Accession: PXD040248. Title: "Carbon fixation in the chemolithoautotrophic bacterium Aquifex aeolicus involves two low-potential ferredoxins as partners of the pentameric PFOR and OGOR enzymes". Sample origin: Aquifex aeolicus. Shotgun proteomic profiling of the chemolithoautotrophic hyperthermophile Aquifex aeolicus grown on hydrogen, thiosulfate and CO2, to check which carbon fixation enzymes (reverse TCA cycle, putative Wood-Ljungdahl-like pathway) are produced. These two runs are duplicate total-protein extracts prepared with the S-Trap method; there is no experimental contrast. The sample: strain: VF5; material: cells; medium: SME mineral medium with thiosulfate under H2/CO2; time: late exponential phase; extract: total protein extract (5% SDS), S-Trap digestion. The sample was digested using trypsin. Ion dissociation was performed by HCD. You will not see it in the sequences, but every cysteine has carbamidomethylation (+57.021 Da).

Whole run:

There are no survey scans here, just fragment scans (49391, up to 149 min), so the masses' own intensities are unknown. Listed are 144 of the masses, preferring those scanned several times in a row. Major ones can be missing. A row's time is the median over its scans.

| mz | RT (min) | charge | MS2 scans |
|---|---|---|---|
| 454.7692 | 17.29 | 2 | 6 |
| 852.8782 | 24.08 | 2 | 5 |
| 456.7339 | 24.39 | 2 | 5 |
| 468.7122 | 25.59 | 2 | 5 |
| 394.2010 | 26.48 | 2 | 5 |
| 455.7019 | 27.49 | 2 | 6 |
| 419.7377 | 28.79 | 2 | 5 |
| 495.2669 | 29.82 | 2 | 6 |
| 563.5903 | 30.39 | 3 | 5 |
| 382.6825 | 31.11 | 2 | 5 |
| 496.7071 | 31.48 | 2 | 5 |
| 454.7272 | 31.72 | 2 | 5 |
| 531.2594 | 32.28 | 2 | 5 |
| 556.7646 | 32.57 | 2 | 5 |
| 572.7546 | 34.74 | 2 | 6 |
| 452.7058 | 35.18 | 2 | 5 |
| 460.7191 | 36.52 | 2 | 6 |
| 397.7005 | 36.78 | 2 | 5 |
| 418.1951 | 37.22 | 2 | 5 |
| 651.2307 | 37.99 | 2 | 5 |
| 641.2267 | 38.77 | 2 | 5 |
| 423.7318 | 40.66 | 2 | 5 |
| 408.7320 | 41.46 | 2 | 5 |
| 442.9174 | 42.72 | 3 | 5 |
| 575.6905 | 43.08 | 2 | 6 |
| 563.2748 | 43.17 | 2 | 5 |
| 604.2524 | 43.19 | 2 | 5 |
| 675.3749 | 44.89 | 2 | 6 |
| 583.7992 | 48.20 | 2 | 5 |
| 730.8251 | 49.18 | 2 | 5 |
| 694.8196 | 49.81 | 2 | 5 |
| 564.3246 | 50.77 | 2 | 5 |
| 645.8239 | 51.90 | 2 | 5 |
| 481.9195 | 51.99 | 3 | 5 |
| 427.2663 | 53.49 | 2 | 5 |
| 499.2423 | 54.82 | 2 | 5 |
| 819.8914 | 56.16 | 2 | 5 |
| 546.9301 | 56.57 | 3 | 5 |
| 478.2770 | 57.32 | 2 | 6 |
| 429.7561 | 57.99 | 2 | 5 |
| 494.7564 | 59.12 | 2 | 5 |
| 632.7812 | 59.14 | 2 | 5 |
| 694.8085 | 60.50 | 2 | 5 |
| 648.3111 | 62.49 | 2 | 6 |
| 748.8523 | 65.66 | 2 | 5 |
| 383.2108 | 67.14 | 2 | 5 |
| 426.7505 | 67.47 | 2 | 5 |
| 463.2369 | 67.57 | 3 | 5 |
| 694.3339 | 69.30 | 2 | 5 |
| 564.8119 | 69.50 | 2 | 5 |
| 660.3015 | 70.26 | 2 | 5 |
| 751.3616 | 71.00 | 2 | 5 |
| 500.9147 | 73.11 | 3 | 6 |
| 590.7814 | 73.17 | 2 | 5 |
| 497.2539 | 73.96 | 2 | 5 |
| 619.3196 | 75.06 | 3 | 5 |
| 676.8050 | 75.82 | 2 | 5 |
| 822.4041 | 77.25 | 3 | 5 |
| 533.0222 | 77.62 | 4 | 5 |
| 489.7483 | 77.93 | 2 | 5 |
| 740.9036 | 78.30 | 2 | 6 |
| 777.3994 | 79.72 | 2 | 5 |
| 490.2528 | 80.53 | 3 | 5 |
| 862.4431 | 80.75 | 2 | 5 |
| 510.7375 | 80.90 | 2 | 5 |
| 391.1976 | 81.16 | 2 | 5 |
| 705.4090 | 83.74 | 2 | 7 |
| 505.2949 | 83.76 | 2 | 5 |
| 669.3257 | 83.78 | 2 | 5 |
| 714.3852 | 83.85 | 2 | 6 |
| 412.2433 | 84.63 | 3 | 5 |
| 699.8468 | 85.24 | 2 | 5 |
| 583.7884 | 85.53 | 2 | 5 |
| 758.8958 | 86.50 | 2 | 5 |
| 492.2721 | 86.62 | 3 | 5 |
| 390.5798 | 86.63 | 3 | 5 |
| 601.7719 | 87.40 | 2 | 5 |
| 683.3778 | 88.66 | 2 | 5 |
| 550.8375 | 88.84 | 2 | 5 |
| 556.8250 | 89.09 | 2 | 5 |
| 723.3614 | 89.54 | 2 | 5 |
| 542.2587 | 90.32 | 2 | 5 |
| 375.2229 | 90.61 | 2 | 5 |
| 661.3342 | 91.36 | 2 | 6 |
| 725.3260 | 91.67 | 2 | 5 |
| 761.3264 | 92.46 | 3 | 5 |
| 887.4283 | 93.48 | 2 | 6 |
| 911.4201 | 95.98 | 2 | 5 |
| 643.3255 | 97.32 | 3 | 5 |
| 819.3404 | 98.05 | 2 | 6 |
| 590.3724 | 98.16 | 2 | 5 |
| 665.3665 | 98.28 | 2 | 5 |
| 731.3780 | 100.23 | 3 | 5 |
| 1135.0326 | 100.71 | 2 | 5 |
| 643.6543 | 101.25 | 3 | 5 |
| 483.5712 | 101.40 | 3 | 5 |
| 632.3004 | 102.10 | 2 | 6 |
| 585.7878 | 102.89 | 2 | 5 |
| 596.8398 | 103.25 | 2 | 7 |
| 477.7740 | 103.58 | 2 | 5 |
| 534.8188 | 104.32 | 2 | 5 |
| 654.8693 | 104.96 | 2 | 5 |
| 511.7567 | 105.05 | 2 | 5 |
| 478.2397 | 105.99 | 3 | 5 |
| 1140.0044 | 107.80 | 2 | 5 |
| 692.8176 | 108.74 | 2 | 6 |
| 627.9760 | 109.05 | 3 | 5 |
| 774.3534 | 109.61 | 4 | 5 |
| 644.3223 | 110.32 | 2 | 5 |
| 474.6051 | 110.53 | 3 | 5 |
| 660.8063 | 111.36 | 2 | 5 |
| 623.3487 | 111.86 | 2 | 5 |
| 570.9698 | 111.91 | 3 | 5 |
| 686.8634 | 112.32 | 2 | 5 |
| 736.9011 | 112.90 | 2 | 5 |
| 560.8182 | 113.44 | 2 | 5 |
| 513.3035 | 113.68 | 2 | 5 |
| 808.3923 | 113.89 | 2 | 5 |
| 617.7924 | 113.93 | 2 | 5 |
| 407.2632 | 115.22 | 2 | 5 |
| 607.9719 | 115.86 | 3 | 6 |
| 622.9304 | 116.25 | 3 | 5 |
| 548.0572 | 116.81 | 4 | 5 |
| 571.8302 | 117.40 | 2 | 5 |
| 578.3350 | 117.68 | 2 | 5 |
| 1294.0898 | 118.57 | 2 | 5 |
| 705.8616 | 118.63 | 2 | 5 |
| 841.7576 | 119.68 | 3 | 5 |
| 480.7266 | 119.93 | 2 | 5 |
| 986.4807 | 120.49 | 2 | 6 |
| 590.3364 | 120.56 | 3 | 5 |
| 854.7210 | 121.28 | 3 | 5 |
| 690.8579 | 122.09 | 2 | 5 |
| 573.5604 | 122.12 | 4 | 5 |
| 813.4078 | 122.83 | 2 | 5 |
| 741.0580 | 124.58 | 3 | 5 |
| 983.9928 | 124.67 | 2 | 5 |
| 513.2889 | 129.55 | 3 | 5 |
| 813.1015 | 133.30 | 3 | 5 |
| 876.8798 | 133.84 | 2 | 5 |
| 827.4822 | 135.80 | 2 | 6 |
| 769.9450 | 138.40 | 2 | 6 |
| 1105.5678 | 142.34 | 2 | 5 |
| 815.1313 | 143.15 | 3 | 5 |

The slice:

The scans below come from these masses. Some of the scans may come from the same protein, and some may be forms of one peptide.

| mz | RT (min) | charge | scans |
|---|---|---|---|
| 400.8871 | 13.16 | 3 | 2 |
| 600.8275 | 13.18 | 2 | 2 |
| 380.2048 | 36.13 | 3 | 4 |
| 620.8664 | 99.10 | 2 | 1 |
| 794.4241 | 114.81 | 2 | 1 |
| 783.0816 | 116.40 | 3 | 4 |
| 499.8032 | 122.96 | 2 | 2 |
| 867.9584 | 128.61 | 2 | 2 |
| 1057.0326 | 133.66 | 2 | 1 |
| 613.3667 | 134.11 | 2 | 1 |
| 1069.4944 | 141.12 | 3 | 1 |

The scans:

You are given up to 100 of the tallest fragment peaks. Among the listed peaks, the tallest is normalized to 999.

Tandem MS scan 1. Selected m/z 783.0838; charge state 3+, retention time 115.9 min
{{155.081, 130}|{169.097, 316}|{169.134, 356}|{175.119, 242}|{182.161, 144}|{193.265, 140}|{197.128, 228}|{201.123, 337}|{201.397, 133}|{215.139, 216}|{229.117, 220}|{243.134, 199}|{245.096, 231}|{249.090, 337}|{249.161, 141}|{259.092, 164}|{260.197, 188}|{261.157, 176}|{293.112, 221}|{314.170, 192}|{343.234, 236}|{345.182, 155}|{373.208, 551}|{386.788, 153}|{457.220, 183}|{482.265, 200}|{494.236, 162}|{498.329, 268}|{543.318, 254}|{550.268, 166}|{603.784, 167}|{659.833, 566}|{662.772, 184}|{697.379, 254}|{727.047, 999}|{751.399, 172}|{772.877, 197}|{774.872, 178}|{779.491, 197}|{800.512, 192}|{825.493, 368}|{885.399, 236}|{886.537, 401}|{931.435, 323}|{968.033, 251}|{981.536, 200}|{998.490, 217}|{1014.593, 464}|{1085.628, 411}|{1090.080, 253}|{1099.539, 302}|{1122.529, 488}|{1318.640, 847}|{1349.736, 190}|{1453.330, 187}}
Peak labels: -
ID: no confident match

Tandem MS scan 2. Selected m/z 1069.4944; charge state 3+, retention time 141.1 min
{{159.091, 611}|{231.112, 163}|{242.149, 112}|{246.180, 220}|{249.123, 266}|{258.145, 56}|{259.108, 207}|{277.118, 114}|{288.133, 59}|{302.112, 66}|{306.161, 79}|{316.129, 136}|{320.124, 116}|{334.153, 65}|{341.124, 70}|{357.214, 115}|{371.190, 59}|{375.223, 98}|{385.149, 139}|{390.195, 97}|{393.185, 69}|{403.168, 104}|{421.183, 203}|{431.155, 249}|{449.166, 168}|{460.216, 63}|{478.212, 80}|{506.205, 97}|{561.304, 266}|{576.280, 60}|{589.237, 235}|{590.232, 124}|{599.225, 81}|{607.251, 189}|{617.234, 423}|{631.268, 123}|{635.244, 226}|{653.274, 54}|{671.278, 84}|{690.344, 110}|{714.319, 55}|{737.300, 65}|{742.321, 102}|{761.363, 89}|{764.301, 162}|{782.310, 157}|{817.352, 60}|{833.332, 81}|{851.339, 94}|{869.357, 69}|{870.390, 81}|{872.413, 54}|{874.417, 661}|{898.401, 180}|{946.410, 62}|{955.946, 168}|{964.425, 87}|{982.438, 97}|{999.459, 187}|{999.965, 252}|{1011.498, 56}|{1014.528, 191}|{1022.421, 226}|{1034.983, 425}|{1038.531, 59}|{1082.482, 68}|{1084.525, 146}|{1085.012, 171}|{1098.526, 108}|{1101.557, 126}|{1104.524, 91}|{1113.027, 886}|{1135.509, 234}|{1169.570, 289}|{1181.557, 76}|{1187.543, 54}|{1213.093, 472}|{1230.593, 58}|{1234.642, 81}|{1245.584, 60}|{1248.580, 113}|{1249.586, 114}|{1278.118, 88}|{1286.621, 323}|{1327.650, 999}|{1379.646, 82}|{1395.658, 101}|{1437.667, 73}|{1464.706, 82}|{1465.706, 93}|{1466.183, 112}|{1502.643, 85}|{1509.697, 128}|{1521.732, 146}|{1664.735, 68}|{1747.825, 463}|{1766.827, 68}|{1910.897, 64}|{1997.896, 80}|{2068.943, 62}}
Peak labels:
246.18,y2
375.22,y3
561.30,y4
690.34,y5
1014.53,y8
1101.56,y9
1230.59,y10
1327.65,y11
1464.71,y12
1521.73,y13
761.36,y13^2
1747.83,y15
874.42,y15^2
1910.90,y16
955.95,y16^2
1997.90,y17
999.46,y17^2
2068.94,y18
1034.98,y18^2
1084.53,y19^2
1113.03,y20^2
1169.57,y21^2
1213.09,y22^2
1286.62,y23^2
1379.65,y24^2
277.12,b2
449.17,b4
635.24,b5
782.31,b6
869.36,b7
982.44,b8
357.21,y3-H2O
1104.52,y20-NH3^2
1278.12,y23-NH3^2
259.11,b2-H2O
316.13,b3-H2O
431.16,b4-H2O
617.23,b5-H2O
764.30,b6-H2O
851.34,b7-H2O
964.43,b8-H2O
249.12,a2
607.25,a5
258.15,int. SIG
302.11,int. DW
306.16,int. WF-CO
320.12,int. FGD
334.15,int. WF
421.18,int. WFS
506.21,int. FGDW
159.09,W immonium
999.97,y17^2 M+1
1465.71,y12 M+1
ID: EFGDWFSIGVASYPEGHPESPNLEWEVK - almost certain, 99%
From: 5,10-methylenetetrahydrofolate reductase (metF, O67422)

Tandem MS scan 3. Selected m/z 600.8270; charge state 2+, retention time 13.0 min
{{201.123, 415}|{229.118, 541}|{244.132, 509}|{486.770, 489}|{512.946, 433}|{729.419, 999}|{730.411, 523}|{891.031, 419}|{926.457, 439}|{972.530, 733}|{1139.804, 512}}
Peak labels:
729.42,y6
972.53,y8
486.77,y8^2
229.12,b2
926.46,b8
201.12,a2
ID: VEDKPEEVKK - highly likely, 90%
From: 5,10-methylenetetrahydrofolate reductase (metF, O67422)

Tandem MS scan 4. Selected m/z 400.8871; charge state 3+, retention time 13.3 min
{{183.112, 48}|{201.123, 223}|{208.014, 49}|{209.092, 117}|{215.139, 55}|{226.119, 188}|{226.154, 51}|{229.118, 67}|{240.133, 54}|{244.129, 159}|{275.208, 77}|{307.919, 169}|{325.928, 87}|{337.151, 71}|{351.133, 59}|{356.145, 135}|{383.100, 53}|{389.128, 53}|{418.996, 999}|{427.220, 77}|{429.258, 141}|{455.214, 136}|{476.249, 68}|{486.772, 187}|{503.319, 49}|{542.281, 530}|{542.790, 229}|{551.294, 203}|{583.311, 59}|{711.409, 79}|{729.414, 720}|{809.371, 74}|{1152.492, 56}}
The same neutral mass as scan 3, in a different charge state and at about the same time. Recurring here: that scan's b2, y6 and y8^2.
Peak labels:
275.21,y2
503.32,y4
729.41,y6
429.26,y7^2
486.77,y8^2
551.29,y9^2
229.12,b2
711.41,y6-H2O
455.21,b4-NH3
809.37,b7-H2O
201.12,a2
226.15,int. KP
244.13,int. DK
356.15,int. PEE
583.31,int. PEEVK
ID: VEDKPEEVKK - almost certain, 99%
From: 5,10-methylenetetrahydrofolate reductase (metF, O67422)

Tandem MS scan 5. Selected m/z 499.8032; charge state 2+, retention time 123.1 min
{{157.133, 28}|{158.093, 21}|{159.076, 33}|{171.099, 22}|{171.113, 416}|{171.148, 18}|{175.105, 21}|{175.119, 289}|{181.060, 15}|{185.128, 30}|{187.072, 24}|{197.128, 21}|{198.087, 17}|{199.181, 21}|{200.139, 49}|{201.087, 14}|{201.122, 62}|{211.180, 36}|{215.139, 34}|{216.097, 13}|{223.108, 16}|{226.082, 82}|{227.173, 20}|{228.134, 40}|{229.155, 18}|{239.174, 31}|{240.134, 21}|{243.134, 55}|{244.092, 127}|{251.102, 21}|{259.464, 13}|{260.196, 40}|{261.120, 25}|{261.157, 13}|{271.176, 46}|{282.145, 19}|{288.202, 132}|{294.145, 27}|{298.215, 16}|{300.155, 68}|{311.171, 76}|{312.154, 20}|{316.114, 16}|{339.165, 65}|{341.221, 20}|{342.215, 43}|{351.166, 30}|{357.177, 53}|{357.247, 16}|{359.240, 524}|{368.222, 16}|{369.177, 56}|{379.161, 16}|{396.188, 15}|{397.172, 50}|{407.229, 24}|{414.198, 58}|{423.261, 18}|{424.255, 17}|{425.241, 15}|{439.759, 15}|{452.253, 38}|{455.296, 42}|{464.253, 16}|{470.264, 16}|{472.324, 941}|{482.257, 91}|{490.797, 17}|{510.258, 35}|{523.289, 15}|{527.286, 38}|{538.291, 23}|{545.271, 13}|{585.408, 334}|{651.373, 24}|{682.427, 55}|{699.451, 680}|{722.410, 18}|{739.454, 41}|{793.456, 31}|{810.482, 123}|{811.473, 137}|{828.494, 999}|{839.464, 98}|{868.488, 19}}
Peak labels:
175.12,y1
288.20,y2
359.24,y3
472.32,y4
585.41,y5
699.45,y6
828.49,y7
171.11,b2
300.16,b3
414.20,b4
527.29,b5
158.09,y1-NH3
271.18,y2-NH3
342.22,y3-NH3
455.30,y4-NH3
682.43,y6-NH3
810.48,y7-H2O
811.47,y7-NH3
282.15,b3-H2O
396.19,b4-H2O
397.17,b4-NH3
510.26,b5-NH3
490.80,p-H2O^2
157.13,int. LA-CO
185.13,int. LA
199.18,int. IL-CO
200.14,int. NI-CO
215.14,int. IE-CO
216.10,int. EN-CO
226.08,int. EN-H2O
227.17,int. IL
228.13,int. NI
243.13,int. IE
244.09,int. EN
298.22,int. ILA
339.17,int. IEN-H2O
341.22,int. NIL
357.18,int. IEN
470.26,int. IENI
ID: GIENILALR - almost certain, 99%
From: 5,10-methylenetetrahydrofolate reductase (metF, O67422)

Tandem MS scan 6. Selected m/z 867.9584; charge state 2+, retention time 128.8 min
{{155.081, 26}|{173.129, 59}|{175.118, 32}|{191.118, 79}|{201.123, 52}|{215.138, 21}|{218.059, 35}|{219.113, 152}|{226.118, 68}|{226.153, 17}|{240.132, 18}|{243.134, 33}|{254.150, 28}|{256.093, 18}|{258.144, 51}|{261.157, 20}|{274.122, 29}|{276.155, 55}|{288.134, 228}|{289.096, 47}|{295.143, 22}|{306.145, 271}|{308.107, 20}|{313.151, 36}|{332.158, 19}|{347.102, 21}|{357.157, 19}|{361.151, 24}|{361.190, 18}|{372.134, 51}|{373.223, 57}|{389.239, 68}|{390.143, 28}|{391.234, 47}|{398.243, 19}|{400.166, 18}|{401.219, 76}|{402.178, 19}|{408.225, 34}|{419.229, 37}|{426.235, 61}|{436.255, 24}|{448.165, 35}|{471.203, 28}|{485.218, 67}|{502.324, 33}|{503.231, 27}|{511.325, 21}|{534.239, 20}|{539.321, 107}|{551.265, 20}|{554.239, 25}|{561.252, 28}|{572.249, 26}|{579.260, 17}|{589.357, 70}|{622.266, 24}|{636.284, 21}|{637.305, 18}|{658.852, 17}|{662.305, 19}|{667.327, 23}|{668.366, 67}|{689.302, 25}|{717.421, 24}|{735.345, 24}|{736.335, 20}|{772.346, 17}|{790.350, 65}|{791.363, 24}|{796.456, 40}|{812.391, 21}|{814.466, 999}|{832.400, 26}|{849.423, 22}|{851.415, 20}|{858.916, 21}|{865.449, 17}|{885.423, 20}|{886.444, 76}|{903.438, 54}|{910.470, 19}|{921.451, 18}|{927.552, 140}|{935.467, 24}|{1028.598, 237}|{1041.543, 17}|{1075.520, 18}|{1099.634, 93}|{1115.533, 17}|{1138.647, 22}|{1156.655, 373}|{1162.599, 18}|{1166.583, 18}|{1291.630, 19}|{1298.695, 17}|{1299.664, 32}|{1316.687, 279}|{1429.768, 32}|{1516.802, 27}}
Peak labels:
276.16,y2
389.24,y3
502.32,y4
589.36,y5
717.42,y6
814.47,y7
927.55,y8
1028.60,y9
1099.63,y10
1156.66,y11
1316.69,y12
658.85,y12^2
1429.77,y13
1516.80,y14
219.11,b2
306.15,b3
419.23,b4
579.26,b5
636.28,b6
921.45,b9
258.14,y2-H2O
796.46,y7-H2O
1138.65,y11-H2O
1299.66,y12-NH3
288.13,b3-H2O
401.22,b4-H2O
561.25,b5-H2O
689.30,b7-H2O
790.35,b8-H2O
903.44,b9-H2O
191.12,a2
391.23,a4
551.27,a5
173.13,int. SL-CO
201.12,int. SL
215.14,int. TI
218.06,int. CG
226.12,int. PQ
243.13,int. IE
274.12,int. LC
289.10,int. CGA
295.14,int. PQS-H2O
313.15,int. PQS
390.14,int. CGAT
402.18,int. LCGA
426.24,int. IPQS
539.32,int. PQSLI
668.37,int. PQSLIE
ID: FASLCGATIPQSLIEK - almost certain, 99%
From: 5,10-methylenetetrahydrofolate reductase (metF, O67422)

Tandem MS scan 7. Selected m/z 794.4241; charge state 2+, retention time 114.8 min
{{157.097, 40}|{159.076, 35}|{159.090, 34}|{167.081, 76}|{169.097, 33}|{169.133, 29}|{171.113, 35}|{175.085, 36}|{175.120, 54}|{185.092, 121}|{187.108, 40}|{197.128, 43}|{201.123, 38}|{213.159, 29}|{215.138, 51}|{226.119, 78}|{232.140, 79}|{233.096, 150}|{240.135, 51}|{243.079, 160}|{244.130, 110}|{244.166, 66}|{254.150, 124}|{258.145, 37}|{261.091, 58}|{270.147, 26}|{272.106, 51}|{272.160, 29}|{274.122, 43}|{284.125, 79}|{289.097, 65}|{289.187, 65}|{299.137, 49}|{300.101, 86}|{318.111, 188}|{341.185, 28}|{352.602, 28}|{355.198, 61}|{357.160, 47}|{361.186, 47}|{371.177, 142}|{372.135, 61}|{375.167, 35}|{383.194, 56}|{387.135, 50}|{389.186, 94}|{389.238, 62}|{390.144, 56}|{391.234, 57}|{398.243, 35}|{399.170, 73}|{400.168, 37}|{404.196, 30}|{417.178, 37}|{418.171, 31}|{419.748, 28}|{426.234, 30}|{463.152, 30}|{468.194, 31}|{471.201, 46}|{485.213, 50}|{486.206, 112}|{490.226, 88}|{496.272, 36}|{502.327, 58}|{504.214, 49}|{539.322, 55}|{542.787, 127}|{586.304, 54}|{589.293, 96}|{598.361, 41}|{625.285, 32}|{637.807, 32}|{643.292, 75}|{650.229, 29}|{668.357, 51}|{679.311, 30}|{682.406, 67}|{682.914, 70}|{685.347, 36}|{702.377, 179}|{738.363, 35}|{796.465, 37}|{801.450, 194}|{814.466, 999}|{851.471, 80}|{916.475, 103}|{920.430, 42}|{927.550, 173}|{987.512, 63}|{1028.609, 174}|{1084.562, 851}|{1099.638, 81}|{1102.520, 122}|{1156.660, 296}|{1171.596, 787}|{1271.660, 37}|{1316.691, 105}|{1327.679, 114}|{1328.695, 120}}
Compared with scan 6, this peptide measures about 147.07 Da lighter. The peaks in common include scan 6's y3, y4, y7, y8, y9, y10, y11 and y12. Shifted by that mass: that scan's b3 to 159.08 (b2 here), b4 to 272.16 (b3 here).
Peak labels:
389.24,y3
502.33,y4
814.47,y7
927.55,y8
1028.61,y9
1099.64,y10
1156.66,y11
1316.69,y12
159.08,b2
272.16,b3
258.15,y2-H2O
796.47,y7-H2O
254.15,b3-H2O
471.20,b5-H2O
643.29,b7-H2O
244.17,a3
289.10,int. CGA
390.14,int. CGAT
426.23,int. IPQS
539.32,int. PQSLI
ID: ASLCGATIPQSLIEK - almost certain, 99%
From: 5,10-methylenetetrahydrofolate reductase (metF, O67422)

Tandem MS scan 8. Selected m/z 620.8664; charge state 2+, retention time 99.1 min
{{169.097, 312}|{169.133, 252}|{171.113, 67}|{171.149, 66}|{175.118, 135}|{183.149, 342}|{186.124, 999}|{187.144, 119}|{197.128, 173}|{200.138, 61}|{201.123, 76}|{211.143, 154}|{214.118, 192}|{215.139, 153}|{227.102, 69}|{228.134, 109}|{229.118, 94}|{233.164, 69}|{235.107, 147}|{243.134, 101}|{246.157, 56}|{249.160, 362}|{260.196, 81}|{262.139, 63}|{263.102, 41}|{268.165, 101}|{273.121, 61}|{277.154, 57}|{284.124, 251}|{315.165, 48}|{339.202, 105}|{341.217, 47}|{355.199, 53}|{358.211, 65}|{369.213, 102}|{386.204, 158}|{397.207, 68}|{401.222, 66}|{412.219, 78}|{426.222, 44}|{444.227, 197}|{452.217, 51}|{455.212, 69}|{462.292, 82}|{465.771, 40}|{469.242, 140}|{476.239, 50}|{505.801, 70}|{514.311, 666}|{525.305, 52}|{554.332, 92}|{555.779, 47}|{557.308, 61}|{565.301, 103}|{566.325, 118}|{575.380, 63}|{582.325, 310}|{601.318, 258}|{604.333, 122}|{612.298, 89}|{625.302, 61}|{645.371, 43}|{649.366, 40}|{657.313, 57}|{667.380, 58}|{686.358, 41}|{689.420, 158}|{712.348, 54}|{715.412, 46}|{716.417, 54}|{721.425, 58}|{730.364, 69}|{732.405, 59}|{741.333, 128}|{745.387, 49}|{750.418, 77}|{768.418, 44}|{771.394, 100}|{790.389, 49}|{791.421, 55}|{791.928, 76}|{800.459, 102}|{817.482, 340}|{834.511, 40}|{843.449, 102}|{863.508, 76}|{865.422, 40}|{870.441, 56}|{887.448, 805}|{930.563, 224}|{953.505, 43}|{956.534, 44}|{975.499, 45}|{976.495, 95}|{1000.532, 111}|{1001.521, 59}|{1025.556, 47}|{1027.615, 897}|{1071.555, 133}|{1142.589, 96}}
Peak labels:
260.20,y2
462.29,y4
575.38,y5
689.42,y6
817.48,y7
930.56,y8
1027.62,y9
514.31,y9^2
214.12,b2
800.46,y7-NH3
505.80,y9-NH3^2
186.12,a2
339.20,int. PLQ
667.38,int. PLQNLT
ID: NVPLQNLTTIK - almost certain, 99%
From: UDP-N-acetylenolpyruvoylglucosamine reductase (murB, O66805)
Probably co-isolated: LYPVASNLIPADKEAEK/3 at m/z 620.00, with b2 277.15, y4 476.24, y5 604.33, b7 745.39, y7 790.39, y8 887.45, y9 1000.53

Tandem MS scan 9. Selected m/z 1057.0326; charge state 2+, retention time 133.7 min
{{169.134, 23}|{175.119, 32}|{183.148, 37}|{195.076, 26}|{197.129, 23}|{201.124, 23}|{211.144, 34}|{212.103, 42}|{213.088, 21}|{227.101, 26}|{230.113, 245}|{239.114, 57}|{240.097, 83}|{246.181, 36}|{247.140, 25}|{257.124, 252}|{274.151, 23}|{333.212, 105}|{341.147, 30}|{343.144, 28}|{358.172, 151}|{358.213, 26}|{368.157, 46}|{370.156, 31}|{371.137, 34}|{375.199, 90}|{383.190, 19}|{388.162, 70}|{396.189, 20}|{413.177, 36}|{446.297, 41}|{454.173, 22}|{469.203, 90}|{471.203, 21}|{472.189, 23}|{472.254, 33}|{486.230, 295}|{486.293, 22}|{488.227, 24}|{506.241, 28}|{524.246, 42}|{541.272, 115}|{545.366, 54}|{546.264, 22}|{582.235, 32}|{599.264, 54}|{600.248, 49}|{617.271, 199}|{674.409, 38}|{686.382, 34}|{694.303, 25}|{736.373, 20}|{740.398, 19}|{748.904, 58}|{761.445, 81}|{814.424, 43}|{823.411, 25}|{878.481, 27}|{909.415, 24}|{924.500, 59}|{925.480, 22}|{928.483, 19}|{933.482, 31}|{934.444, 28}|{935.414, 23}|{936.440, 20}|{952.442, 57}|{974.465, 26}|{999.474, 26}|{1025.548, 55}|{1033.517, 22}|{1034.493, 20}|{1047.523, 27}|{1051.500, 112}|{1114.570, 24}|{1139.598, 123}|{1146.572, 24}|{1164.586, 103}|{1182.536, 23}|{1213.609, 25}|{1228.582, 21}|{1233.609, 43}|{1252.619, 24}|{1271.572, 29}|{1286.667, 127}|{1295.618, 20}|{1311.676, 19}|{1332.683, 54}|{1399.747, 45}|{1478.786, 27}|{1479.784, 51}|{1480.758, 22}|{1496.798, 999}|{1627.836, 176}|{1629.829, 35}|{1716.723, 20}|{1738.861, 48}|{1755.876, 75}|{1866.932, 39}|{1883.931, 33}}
Peak labels:
246.18,y2
333.21,y3
446.30,y4
545.37,y5
674.41,y6
761.45,y7
924.50,y8
1025.55,y9
1139.60,y10
1286.67,y11
1399.75,y12
1496.80,y13
748.90,y13^2
1627.84,y14
814.42,y14^2
1755.88,y15
230.11,b2
358.17,b3
486.23,b4
617.27,b5
974.47,b8
1478.79,y13-H2O
1479.78,y13-NH3
740.40,y13-NH3^2
1738.86,y15-NH3
1866.93,y16-NH3
933.48,y16-H2O^2
212.10,b2-H2O
213.09,b2-NH3
341.15,b3-NH3
469.20,b4-NH3
599.26,b5-H2O
600.25,b5-NH3
183.15,int. PL-CO
201.12,int. IS
211.14,int. PL
257.12,int. QQ
358.21,int. PLF
388.16,int. QQM
472.25,int. PLFN
ID: TQQQMPLFNTYSEVISVK - almost certain, 99%
From: Uncharacterized protein aq_555 (aq_555, O66830)

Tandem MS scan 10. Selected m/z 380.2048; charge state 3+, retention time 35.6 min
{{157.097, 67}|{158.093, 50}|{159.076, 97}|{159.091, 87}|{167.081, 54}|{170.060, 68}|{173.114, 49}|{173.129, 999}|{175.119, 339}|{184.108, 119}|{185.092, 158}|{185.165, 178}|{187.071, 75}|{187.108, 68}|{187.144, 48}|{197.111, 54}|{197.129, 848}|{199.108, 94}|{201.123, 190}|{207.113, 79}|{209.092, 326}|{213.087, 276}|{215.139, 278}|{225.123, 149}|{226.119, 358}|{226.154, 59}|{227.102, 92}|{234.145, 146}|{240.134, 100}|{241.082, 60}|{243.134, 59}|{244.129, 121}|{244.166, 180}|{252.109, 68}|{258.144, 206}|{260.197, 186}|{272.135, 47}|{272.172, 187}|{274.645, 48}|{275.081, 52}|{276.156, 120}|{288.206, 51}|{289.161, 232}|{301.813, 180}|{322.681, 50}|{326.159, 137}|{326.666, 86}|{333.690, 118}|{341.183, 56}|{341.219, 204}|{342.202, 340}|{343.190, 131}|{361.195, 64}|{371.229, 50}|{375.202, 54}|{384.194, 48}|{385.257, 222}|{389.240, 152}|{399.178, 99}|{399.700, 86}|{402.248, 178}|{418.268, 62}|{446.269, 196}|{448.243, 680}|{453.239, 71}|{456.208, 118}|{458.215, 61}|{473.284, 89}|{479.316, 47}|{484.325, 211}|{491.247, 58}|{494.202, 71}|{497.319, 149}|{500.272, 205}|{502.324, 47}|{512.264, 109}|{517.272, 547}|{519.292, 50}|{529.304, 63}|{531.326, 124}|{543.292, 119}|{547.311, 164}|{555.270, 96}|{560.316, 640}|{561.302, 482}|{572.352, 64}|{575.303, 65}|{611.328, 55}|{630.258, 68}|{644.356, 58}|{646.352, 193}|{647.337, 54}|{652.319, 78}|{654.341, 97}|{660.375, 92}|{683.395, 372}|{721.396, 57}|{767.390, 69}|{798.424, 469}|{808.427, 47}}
Peak labels:
244.17,y2
341.22,y3
497.32,y4
683.40,y5
342.20,y5^2
798.42,y6
448.24,y7^2
244.13,b2
341.18,b3
456.21,b4
399.70,b6^2
226.15,y2-H2O
333.69,y5-NH3^2
226.12,b2-H2O
227.10,b2-NH3
458.22,int. DWR
555.27,int. PDWR
652.32,int. PDWRP
159.09,W immonium
ID: DKPDWRPPK - almost certain, 99%
From: 5,10-methylenetetrahydrofolate reductase (metF, O67422)

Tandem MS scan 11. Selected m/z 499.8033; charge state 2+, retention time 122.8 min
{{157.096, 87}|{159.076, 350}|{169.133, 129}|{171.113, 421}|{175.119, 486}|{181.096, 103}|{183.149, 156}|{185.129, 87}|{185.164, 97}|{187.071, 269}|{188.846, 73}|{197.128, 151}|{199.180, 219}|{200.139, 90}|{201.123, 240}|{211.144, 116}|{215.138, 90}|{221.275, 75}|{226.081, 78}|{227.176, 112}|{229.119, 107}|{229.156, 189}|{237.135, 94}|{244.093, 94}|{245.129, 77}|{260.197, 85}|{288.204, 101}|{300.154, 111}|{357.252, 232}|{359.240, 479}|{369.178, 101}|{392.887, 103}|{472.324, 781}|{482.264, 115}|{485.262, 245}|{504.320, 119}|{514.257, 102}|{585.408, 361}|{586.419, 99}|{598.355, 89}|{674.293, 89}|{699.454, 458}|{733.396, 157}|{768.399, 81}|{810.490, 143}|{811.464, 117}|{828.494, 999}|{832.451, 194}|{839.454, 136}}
Same precursor as scan 5 and at about the same time. The peaks in common include scan 5's b3, y1, y2, y3, y4, y5, y6 and y7.
Peak labels:
175.12,y1
288.20,y2
359.24,y3
472.32,y4
585.41,y5
699.45,y6
828.49,y7
171.11,b2
300.15,b3
810.49,y7-H2O
811.46,y7-NH3
185.13,int. LA
199.18,int. IL-CO
226.08,int. EN-H2O
227.18,int. IL
244.09,int. EN
ID: GIENILALR - almost certain, 99%
From: 5,10-methylenetetrahydrofolate reductase (metF, O67422)

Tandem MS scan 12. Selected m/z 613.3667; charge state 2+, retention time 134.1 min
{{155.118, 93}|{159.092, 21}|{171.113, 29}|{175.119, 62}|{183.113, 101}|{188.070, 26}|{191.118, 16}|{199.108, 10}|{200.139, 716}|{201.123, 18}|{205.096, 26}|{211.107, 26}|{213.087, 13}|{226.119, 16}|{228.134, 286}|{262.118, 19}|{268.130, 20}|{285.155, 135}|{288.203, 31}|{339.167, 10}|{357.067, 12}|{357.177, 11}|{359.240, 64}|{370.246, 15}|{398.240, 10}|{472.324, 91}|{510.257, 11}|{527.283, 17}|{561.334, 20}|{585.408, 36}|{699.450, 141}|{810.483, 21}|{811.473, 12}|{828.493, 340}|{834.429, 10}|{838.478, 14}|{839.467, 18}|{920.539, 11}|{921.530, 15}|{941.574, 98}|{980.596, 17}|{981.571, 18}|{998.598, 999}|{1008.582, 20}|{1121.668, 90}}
Compared with scan 11, the neutral mass is about 227.13 Da heavier. The peaks in common include scan 11's y1, y2, y3, y4, y5, y6 and y7. Moved by the same mass: scan 11's b2 to 398.24 (b4 here), b3 to 527.28 (b5 here).
Peak labels:
175.12,y1
288.20,y2
359.24,y3
472.32,y4
585.41,y5
699.45,y6
828.49,y7
941.57,y8
998.60,y9
228.13,b2
285.16,b3
398.24,b4
527.28,b5
810.48,y7-H2O
811.47,y7-NH3
980.60,y9-H2O
981.57,y9-NH3
211.11,b2-NH3
268.13,b3-NH3
510.26,b5-NH3
200.14,a2
370.25,a4
171.11,int. IG
339.17,int. IEN-H2O
357.18,int. IEN
ID: NIGIENILALR - almost certain, 99%
From: 5,10-methylenetetrahydrofolate reductase (metF, O67422)

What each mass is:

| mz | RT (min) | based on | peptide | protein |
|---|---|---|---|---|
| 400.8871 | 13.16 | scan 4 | VEDKPEEVKK | metF |
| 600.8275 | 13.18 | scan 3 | VEDKPEEVKK | metF |
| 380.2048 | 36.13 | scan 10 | DKPDWRPPK | metF |
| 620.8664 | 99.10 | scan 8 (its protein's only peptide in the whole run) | NVPLQNLTTIK | murB (rests on one peptide) |
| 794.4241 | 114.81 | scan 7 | ASLCGATIPQSLIEK | metF |
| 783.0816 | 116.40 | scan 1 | no label | - |
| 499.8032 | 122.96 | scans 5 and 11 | GIENILALR | metF |
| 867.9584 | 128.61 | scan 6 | FASLCGATIPQSLIEK | metF |
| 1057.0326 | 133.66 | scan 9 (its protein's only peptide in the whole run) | TQQQMPLFNTYSEVISVK | aq_555 (rests on one peptide) |
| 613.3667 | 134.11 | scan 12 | NIGIENILALR | metF |
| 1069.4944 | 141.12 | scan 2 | EFGDWFSIGVASYPEGHPESPNLEWEVK | metF |

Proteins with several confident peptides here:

- Scans 2, 3, 4, 5, 6, 7, 10, 11 and 12: 7 peptides of 5,10-methylenetetrahydrofolate reductase (metF, O67422). These scans cover residues 97-107, 113-121, 137-164, 220-235 and 239-248 of its 296 residues.